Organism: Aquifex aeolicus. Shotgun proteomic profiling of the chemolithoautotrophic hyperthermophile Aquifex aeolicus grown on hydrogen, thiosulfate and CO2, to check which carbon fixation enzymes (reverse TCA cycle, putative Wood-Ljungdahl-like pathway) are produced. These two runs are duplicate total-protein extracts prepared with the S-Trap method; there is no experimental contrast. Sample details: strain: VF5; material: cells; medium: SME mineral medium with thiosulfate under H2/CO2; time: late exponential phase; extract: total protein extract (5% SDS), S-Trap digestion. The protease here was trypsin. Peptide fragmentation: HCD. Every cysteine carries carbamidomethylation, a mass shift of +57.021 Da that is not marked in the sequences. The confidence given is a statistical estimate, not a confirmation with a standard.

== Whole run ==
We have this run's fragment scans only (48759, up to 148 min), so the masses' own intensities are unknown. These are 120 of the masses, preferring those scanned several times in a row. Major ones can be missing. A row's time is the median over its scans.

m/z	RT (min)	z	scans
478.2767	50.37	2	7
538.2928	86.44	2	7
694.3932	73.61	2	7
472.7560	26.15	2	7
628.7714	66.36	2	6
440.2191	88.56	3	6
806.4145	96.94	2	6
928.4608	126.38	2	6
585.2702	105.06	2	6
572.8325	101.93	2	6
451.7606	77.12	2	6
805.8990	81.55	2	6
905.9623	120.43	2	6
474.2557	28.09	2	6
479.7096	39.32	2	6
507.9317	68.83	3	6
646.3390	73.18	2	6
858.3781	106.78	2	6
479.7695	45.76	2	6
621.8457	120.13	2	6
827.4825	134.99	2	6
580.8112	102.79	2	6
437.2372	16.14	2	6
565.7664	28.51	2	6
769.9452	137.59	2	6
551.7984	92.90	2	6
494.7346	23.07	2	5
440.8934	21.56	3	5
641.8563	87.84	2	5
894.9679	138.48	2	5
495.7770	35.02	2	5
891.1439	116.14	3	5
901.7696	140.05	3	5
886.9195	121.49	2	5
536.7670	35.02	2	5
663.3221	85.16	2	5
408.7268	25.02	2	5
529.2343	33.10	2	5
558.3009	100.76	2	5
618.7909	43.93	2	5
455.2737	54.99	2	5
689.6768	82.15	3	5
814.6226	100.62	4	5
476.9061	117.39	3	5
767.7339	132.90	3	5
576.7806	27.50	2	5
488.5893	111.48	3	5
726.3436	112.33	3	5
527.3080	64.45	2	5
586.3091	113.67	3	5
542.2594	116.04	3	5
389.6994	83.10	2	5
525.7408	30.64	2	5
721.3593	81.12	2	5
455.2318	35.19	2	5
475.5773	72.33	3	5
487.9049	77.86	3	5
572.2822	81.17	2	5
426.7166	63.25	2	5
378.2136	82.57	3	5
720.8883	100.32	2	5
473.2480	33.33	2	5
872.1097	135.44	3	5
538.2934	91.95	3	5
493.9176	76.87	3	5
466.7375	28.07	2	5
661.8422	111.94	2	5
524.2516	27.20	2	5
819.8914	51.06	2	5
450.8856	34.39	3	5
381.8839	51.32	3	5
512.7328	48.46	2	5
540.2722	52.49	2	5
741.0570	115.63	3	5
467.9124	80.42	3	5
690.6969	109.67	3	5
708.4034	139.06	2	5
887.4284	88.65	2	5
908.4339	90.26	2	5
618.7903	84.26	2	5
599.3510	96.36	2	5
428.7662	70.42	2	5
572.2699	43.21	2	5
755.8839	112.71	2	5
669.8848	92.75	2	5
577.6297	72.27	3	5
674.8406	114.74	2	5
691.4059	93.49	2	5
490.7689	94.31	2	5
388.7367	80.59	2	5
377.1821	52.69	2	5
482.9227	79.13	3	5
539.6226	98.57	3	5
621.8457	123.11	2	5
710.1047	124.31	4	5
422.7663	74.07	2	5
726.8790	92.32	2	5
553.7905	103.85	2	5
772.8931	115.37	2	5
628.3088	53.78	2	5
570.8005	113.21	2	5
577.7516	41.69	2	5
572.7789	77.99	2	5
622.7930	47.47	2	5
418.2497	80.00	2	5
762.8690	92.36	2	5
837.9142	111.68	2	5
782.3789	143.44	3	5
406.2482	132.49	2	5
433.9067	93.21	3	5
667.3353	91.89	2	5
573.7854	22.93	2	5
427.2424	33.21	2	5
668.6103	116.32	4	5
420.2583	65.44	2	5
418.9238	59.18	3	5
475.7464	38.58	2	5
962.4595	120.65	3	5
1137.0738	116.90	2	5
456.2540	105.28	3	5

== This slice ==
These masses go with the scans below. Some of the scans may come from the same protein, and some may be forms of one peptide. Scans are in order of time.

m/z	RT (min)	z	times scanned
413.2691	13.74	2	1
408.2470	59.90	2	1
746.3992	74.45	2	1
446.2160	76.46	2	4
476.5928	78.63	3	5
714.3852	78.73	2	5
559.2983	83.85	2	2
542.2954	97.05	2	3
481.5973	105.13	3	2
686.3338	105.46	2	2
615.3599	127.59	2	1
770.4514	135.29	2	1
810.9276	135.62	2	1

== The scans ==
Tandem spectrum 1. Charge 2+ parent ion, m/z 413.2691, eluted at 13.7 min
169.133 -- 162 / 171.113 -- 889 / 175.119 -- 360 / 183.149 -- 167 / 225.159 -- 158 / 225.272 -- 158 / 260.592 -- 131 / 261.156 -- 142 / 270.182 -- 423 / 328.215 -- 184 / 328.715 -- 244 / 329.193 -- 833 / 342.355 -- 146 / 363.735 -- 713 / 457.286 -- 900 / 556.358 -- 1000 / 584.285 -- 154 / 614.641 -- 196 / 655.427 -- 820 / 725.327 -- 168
Ions assigned: 175.119 y1, 329.193 y3, 457.286 y4, 556.358 y5, 655.427 y6, 328.215 y6²⁺, 363.735 y7²⁺, 171.113 b2, 270.182 b3
Proposed peptide: VAVVKPGR
Reliability: 99%
Close rivals: none

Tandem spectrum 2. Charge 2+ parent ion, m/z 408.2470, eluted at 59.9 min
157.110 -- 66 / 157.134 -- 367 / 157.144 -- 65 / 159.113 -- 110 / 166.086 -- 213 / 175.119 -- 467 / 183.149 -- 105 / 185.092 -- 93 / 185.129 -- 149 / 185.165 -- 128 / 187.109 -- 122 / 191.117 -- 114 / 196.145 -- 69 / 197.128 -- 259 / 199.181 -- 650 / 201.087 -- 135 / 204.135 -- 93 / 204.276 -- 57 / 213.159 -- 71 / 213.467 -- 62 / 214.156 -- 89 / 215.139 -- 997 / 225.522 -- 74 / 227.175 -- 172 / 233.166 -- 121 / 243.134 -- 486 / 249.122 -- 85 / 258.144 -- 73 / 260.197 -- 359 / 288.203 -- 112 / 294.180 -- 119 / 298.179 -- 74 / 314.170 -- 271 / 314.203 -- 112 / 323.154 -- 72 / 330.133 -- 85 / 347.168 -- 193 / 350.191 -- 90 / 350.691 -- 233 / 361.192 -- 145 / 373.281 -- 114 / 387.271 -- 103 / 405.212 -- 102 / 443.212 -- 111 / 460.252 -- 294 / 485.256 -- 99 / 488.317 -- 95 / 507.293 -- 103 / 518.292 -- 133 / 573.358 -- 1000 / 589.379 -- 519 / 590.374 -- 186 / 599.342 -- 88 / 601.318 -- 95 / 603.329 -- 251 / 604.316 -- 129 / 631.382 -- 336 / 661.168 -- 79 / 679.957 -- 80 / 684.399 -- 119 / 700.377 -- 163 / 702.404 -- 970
Ions assigned: 260.197 y2, 373.281 y3, 573.358 y5, 702.404 y6, 243.134 b2, 314.170 b3, 443.212 b4, 684.399 y6-H2O, 215.139 a2
Proposed peptide: LEAELLK
Reliability: 90%
Close rivals: none

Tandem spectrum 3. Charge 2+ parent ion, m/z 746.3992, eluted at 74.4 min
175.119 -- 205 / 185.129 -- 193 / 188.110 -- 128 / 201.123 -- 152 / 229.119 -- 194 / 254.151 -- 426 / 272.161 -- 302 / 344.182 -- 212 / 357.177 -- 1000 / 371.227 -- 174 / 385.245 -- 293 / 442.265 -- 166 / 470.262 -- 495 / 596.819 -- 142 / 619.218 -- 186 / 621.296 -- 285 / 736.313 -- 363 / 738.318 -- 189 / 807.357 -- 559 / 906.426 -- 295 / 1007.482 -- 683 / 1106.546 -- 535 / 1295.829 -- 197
Ions assigned: none made
Proposed peptide: unassigned

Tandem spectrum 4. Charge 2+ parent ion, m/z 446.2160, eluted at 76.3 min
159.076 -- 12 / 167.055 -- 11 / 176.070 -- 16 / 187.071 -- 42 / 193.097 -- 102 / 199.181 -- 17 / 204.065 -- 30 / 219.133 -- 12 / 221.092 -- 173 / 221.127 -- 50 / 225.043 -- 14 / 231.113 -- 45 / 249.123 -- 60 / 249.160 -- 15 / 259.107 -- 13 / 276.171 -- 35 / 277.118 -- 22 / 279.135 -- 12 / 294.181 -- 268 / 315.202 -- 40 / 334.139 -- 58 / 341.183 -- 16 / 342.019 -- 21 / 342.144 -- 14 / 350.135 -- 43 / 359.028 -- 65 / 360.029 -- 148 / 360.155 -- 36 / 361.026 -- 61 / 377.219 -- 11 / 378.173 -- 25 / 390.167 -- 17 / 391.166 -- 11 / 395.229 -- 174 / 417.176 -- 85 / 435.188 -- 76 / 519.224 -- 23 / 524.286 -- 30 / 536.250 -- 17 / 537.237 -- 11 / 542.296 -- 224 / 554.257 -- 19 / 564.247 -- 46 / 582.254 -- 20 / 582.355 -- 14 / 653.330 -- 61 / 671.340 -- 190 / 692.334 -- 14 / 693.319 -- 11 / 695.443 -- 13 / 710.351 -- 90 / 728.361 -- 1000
Ions assigned: 294.181 y2, 395.229 y3, 542.296 y4, 671.340 y5, 728.361 y6, 221.092 b2, 350.135 b3, 276.171 y2-H2O, 377.219 y3-H2O, 524.286 y4-H2O, 653.330 y5-H2O, 710.351 y6-H2O, 193.097 a2, 159.076 internal-GE-CO, 187.071 internal-GE, 221.127 internal-FT-CO, 231.113 internal-FT-H2O, 249.123 internal-FT, 259.107 internal-EF-H2O, 277.118 internal-EF, 334.139 internal-GEF, 435.188 internal-GEFT
Proposed peptide: YGEFTFK
Reliability: 99%
Close rivals: none

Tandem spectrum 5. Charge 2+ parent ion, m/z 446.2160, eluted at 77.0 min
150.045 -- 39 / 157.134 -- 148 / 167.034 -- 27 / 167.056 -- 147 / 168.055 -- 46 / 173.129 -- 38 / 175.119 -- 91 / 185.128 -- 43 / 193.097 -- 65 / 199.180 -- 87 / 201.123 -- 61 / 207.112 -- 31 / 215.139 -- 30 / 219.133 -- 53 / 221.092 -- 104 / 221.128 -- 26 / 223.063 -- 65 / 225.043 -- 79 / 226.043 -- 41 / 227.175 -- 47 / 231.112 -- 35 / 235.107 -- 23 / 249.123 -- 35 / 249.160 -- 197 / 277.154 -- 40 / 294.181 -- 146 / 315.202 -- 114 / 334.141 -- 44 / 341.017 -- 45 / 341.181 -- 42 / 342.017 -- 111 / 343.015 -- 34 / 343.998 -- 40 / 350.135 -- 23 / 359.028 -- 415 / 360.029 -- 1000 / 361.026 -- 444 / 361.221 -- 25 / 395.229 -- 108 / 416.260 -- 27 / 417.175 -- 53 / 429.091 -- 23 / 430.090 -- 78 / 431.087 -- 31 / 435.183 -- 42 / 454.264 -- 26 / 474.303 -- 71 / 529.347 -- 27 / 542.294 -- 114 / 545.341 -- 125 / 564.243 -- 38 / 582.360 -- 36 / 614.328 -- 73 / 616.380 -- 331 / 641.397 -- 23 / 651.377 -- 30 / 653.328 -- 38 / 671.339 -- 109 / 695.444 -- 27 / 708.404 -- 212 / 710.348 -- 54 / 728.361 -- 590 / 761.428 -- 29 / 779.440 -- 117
The same precursor as scan 4. Shared peaks include scan 4's b2, b3, y2, y3, y4, y5 and y6.
Ions assigned: 294.181 y2, 395.229 y3, 542.294 y4, 671.339 y5, 728.361 y6, 221.092 b2, 350.135 b3, 277.154 y2-NH3, 653.328 y5-H2O, 710.348 y6-H2O, 193.097 a2, 334.141 internal-GEF
Proposed peptide: YGEFTFK
Reliability: 99%
Close rivals: none

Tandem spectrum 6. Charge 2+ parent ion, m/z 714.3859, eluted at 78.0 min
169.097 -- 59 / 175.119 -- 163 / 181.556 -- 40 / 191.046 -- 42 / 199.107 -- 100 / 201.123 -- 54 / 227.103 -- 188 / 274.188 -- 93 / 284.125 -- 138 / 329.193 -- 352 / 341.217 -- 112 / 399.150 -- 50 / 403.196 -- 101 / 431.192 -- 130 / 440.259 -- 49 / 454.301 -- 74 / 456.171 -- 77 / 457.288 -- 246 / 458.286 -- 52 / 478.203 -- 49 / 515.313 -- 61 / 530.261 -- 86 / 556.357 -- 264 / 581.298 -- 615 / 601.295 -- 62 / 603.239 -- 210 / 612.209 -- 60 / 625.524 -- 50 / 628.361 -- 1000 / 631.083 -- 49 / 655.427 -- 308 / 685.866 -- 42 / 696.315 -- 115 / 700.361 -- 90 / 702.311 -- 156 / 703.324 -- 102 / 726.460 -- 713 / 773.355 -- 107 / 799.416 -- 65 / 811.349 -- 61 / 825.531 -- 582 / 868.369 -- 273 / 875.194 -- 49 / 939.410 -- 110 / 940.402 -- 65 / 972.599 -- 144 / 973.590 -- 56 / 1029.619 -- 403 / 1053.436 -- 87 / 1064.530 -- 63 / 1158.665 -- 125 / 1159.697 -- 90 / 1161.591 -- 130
Relative to scan 1, the neutral mass is about 602.23 Da heavier. Shared peaks include scan 1's y1, y3, y4, y5 and y6. Shifted by that mass: that scan's b2 to 773.355 (b8 here).
Ions assigned: 175.119 y1, 329.193 y3, 457.288 y4, 556.357 y5, 655.427 y6, 726.460 y7, 825.531 y8, 972.599 y9, 1029.619 y10, 515.313 y10²⁺, 1158.665 y11, 628.361 y12²⁺, 399.150 b4, 456.171 b5, 603.239 b6, 702.311 b7, 773.355 b8, 440.259 y4-NH3, 199.107 internal-PE-CO, 227.103 internal-PE, 284.125 internal-PEG, 431.192 internal-PEGF, 530.261 internal-PEGFV, 601.295 internal-PEGFVA
Proposed peptide: GDPEGFVAVVKPGR
Reliability: 99%
Close rivals: none

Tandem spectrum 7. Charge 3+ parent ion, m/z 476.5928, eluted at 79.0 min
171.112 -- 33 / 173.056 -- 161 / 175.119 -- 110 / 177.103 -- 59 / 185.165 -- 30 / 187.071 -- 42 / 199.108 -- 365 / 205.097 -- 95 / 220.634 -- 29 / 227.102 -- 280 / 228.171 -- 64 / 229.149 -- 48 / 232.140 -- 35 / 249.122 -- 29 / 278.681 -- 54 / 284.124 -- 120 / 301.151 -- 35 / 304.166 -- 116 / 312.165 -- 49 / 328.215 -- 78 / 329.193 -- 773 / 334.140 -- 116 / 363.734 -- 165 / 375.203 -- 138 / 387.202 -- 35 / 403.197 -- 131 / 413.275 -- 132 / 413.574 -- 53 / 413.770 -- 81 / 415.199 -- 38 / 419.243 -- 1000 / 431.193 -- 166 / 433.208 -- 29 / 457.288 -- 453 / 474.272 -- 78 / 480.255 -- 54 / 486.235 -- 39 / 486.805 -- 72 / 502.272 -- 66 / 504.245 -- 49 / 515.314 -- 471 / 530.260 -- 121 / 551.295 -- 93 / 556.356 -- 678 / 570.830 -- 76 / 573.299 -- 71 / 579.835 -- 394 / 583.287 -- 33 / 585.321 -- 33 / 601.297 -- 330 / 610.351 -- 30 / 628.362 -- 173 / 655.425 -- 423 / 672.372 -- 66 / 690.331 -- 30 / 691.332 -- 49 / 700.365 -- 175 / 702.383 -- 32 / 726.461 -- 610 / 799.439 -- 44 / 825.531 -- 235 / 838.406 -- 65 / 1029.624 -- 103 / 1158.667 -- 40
Same neutral mass as scan 6, in a different charge state. Shared peaks include scan 6's y5, y6, y7, y8, y10, y10²⁺, y11 and y12²⁺.
Ions assigned: 175.119 y1, 232.140 y2, 329.193 y3, 457.288 y4, 229.149 y4²⁺, 556.356 y5, 278.681 y5²⁺, 655.425 y6, 328.215 y6²⁺, 726.461 y7, 363.734 y7²⁺, 825.531 y8, 486.805 y9²⁺, 1029.624 y10, 515.314 y10²⁺, 1158.667 y11, 579.835 y11²⁺, 628.362 y12²⁺, 419.243 y12³⁺, 173.056 b2, 312.165 y3-NH3, 220.634 y4-NH3²⁺, 570.830 y11-H2O²⁺, 171.112 internal-VA, 177.103 internal-GF-CO, 187.071 internal-EG, 199.108 internal-PE-CO, 205.097 internal-GF, 227.102 internal-PE, 228.171 internal-VK, 284.124 internal-PEG, 304.166 internal-GFV, 334.140 internal-EGF, 375.203 internal-GFVA, 431.193 internal-PEGF, 433.208 internal-EGFV, 530.260 internal-PEGFV, 601.297 internal-PEGFVA
Proposed peptide: GDPEGFVAVVKPGR
Reliability: 99%
Close rivals: none

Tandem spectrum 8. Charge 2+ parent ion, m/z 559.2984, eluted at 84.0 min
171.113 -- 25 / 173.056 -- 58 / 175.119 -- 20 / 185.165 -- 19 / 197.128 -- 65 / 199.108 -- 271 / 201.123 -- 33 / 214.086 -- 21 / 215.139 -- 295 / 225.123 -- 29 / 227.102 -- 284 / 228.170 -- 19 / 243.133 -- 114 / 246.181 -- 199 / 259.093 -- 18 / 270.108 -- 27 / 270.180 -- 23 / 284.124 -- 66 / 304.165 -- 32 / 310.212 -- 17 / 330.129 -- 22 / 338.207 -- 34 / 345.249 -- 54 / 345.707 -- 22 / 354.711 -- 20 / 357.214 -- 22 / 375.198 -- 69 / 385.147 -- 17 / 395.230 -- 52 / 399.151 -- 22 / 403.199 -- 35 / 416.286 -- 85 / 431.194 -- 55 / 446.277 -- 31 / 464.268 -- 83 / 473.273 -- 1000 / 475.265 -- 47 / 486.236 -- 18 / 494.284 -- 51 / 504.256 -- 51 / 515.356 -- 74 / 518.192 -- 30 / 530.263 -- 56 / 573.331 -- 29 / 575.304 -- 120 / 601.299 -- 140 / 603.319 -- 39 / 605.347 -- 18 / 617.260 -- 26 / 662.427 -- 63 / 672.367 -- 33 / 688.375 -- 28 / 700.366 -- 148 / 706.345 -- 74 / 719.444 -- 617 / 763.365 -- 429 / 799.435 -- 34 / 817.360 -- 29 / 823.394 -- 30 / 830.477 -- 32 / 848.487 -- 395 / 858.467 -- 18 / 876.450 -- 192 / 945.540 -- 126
Relative to scan 7, the neutral mass is about 310.17 Da lighter. Shared peaks include that scan's b2. Moved by the same mass: that scan's y5 to 246.181 (y2 here), y6 to 345.249 (y3 here), y7 to 416.286 (y4 here), y8 to 515.356 (y5 here), y10 to 719.444 (y7 here).
Ions assigned: 246.181 y2, 345.249 y3, 416.286 y4, 515.356 y5, 662.427 y6, 719.444 y7, 848.487 y8, 945.540 y9, 473.273 y9²⁺, 173.056 b2, 270.108 b3, 399.151 b4, 228.170 y2-H2O, 830.477 y8-H2O, 464.268 y9-H2O²⁺, 171.113 internal-VA, 199.108 internal-PE-CO, 227.102 internal-PE, 270.180 internal-VAV, 284.124 internal-PEG, 304.165 internal-GFV, 431.194 internal-PEGF, 530.263 internal-PEGFV, 601.299 internal-PEGFVA
Proposed peptide: GDPEGFVAVVK
Reliability: 99%
Close rivals: none

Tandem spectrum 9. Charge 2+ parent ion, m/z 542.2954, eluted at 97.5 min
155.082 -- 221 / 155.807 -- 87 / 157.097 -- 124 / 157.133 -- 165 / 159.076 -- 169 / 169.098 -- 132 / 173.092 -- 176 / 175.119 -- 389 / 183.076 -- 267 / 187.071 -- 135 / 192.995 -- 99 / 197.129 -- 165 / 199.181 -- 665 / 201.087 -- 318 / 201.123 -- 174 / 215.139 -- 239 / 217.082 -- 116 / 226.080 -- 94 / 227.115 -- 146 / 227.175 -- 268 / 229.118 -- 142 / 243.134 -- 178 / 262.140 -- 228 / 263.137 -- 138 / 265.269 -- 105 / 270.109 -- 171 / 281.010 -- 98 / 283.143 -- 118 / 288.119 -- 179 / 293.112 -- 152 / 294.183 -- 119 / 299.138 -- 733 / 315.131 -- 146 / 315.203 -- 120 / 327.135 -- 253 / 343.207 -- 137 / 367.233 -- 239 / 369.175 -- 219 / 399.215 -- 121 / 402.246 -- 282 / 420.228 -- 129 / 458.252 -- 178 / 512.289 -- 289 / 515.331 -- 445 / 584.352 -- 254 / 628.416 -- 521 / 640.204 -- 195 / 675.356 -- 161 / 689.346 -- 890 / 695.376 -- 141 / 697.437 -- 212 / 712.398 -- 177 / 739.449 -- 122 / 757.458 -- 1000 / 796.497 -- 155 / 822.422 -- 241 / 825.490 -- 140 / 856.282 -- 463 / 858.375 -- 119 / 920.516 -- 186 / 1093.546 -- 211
Ions assigned: 175.119 y1, 402.246 y3, 515.331 y4, 628.416 y5, 757.458 y6, 920.516 y7, 327.135 b2, 739.449 y6-H2O, 299.138 a2
Proposed peptide: YYELLINR
Reliability: 99%
Close rivals: none

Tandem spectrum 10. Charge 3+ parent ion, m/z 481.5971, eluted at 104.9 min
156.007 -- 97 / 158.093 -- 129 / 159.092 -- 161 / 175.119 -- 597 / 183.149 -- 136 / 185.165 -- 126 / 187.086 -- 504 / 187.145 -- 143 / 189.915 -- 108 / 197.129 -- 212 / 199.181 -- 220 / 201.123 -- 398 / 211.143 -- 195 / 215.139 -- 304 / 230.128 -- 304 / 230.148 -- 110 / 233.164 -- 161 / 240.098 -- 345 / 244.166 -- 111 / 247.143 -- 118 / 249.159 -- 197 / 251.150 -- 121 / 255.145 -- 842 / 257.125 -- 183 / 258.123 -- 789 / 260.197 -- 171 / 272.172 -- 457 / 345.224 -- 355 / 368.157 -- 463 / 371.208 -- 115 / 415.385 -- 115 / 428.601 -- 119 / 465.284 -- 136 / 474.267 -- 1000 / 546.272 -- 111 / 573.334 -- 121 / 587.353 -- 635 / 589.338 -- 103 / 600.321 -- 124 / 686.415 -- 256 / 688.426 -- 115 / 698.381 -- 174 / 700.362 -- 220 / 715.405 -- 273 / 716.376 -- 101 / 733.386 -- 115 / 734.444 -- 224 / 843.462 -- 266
Ions assigned: 175.119 y1, 345.224 y3, 474.267 y4, 587.353 y5, 715.405 y6, 843.462 y7, 258.123 b2, 371.208 b3, 158.093 y1-NH3, 698.381 y6-NH3, 230.128 a2, 159.092 imm(W)
Proposed peptide: AWITQQQIEAVR
Reliability: 99%
Close rivals: none

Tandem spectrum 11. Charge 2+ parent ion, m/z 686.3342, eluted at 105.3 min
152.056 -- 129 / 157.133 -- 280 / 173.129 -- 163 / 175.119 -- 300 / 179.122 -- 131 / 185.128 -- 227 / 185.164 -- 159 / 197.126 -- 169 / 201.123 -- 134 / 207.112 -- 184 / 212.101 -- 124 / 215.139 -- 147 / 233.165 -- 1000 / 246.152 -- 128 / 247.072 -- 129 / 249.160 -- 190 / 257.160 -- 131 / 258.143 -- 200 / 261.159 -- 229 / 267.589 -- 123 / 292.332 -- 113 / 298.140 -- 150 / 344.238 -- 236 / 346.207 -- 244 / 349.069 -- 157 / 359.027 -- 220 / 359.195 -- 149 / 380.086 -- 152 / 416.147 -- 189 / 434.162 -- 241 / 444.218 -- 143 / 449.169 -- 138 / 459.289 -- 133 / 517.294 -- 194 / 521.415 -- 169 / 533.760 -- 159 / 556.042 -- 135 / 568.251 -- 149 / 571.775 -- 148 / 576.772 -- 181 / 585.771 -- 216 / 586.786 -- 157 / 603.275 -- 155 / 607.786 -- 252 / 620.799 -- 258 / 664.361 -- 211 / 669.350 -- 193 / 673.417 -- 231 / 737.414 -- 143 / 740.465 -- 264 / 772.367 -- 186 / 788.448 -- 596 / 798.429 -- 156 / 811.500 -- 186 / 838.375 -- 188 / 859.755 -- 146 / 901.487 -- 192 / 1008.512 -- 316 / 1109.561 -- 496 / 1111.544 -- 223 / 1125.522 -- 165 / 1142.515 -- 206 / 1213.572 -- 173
Ions assigned: none made
Proposed peptide: unidentified

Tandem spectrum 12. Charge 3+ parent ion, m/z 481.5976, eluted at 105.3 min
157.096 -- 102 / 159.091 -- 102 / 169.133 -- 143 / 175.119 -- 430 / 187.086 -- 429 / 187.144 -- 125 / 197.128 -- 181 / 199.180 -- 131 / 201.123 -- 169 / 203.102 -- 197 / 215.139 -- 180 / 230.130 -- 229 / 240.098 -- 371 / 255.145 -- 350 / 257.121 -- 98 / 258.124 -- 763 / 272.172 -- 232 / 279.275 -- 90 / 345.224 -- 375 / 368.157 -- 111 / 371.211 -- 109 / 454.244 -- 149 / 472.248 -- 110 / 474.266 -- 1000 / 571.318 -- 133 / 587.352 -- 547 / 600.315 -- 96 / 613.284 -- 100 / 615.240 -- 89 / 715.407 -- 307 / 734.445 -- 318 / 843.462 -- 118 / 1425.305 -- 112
The same precursor as scan 10 and at about the same time. Shared peaks include that scan's b2, b3, y1, y3, y4, y5, y6 and y7.
Ions assigned: 175.119 y1, 345.224 y3, 474.266 y4, 587.352 y5, 715.407 y6, 843.462 y7, 258.124 b2, 371.211 b3, 472.248 b4, 600.315 b5, 454.244 b4-H2O, 230.130 a2, 187.144 internal-IT-CO, 197.128 internal-IT-H2O, 215.139 internal-IT, 159.091 imm(W)
Proposed peptide: AWITQQQIEAVR
Reliability: 99%
Close rivals: none

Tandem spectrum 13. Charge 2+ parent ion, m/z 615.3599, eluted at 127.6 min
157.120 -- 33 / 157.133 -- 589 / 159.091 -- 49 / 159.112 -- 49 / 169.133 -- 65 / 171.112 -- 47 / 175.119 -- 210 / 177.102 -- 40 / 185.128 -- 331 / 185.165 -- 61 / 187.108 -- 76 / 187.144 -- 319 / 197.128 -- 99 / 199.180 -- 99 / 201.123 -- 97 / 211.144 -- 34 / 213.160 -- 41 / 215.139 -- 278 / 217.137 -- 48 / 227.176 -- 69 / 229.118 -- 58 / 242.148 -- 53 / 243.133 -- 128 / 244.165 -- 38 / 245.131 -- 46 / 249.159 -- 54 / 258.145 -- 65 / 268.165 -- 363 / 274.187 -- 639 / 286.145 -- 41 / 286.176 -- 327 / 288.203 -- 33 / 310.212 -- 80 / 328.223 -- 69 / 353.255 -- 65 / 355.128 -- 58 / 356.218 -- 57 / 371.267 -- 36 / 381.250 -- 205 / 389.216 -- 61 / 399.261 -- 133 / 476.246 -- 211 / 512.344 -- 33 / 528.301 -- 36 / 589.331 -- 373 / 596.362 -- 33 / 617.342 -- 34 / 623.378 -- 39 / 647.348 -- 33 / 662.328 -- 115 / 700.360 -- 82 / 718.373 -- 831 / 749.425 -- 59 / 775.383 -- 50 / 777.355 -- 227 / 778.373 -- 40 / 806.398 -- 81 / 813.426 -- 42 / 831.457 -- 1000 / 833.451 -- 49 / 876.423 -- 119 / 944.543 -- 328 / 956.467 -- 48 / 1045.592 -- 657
Ions assigned: 175.119 y1, 274.187 y2, 389.216 y3, 476.246 y4, 589.331 y5, 718.373 y6, 831.457 y7, 944.543 y8, 1045.592 y9, 185.128 b2, 286.176 b3, 399.261 b4, 512.344 b5, 700.360 y6-H2O, 268.165 b3-H2O, 381.250 b4-H2O, 623.378 b6-H2O, 157.133 a2, 371.267 a4, 187.144 internal-IT-CO, 197.128 internal-IT-H2O, 199.180 internal-LL-CO, 201.123 internal-LS, 215.139 internal-IT, 227.176 internal-LL, 243.133 internal-LE, 310.212 internal-ITL-H2O, 328.223 internal-ITL, 356.218 internal-LLE
Proposed peptide: AITLLELSDVR
Reliability: 99%
Close rivals: none

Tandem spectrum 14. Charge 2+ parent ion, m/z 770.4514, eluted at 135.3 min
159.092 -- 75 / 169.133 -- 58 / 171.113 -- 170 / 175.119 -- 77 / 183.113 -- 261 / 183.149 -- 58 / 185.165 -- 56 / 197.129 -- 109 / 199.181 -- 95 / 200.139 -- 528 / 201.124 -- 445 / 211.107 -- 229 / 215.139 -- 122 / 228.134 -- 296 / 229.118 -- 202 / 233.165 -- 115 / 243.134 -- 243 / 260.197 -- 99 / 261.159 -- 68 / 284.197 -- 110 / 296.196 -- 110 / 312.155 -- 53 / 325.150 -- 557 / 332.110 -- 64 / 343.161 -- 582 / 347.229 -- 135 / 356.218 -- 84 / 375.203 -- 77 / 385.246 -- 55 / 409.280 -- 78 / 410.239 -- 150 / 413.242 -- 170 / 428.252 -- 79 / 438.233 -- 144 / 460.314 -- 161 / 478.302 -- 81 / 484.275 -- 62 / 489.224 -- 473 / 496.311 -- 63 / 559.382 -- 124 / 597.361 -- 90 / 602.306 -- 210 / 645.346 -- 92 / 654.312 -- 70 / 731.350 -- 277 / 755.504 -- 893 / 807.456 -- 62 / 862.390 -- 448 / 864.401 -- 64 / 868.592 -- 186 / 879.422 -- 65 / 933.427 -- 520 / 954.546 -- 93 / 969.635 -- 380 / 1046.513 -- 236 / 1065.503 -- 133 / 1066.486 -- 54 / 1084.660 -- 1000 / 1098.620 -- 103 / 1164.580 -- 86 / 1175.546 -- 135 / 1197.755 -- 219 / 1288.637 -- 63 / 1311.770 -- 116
Ions assigned: 260.197 y2, 347.229 y3, 460.314 y4, 559.382 y5, 755.504 y7, 868.592 y8, 969.635 y9, 1084.660 y10, 1197.755 y11, 229.118 b2, 343.161 b3, 211.107 b2-H2O, 325.150 b3-H2O, 438.233 b4-H2O, 654.312 b6-H2O, 201.124 a2, 169.133 internal-PV-CO, 197.129 internal-PV, 200.139 internal-NI-CO, 215.139 internal-TL, 228.134 internal-NI, 296.196 internal-PVV, 409.280 internal-LPVV, 496.311 internal-PVVLS
Proposed peptide: EVNIDTLPVVLSIK
Reliability: 99%
Close rivals: none

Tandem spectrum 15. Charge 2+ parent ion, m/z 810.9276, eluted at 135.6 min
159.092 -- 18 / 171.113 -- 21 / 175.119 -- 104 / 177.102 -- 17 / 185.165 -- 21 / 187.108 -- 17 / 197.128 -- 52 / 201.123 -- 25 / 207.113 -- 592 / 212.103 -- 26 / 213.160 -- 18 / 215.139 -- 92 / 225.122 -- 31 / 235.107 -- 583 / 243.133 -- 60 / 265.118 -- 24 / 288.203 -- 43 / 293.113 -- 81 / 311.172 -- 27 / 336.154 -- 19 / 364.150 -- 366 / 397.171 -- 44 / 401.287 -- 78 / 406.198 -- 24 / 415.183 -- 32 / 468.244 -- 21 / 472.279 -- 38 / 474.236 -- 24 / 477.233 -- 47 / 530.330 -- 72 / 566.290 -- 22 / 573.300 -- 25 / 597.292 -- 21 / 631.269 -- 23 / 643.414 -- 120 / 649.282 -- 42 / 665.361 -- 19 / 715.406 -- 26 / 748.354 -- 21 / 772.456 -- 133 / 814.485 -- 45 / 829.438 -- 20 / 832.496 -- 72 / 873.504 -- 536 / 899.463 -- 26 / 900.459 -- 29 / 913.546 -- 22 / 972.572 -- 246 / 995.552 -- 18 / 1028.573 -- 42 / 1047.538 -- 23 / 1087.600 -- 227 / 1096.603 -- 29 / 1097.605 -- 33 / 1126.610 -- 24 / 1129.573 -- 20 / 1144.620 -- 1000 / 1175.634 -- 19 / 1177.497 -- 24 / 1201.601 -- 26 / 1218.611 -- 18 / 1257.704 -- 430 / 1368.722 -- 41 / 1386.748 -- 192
Ions assigned: 175.119 y1, 288.203 y2, 401.287 y3, 530.330 y4, 643.414 y5, 772.456 y6, 873.504 y7, 972.572 y8, 1087.600 y9, 1144.620 y10, 1257.704 y11, 1386.748 y12, 235.107 b2, 364.150 b3, 477.233 b4, 649.282 b6, 748.354 b7, 1126.610 y10-H2O, 631.269 b6-H2O, 207.113 a2, 336.154 a3, 171.113 internal-LG, 201.123 internal-VT, 225.122 internal-EL-H2O, 243.133 internal-EL, 265.118 internal-YE-CO, 293.113 internal-YE, 406.198 internal-YEL, 415.183 internal-ELGD
Proposed peptide: AYELGDVTELELLR
Reliability: 99%
Close rivals: none
Further peaks fit a co-eluting peptide: ITVDHVYAFTAITYPNVYVLK [z=3] - 215.139 b2, 566.290 b5, 665.361 b6, 832.496 y7, 899.463 b8, 995.552 y8, 1096.603 y9, 1218.611 b11

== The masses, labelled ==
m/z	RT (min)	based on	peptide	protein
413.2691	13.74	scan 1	VAVVKPGR	rplP
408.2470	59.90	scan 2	LEAELLK	TolC family protein (O66768)
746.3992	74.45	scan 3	no label	-
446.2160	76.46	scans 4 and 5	YGEFTFK	rplP
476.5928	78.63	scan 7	GDPEGFVAVVKPGR	rplP
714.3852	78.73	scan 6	GDPEGFVAVVKPGR	rplP
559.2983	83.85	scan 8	GDPEGFVAVVK	rplP
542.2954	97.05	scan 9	YYELLINR	TolC family protein (O66768)
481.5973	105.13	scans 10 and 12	AWITQQQIEAVR	rplP
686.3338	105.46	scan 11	no label	-
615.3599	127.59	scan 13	AITLLELSDVR	TolC family protein (O66768)
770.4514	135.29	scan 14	EVNIDTLPVVLSIK	TolC family protein (O66768)
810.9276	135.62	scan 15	AYELGDVTELELLR	TolC family protein (O66768)

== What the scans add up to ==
- Scans 1, 4, 5, 6, 7, 8, 10 and 12: 5 peptides of Large ribosomal subunit protein uL16 (rplP, O66438). These scans cover residues 41-52, 89-102 and 135-141 of its 142 residues.
- Scans 2, 9, 13, 14 and 15: 5 peptides of TolC family protein (aq_467, O66768). These scans cover residues 22-35, 84-97, 166-172, 217-227 and 230-237 of its 259 residues.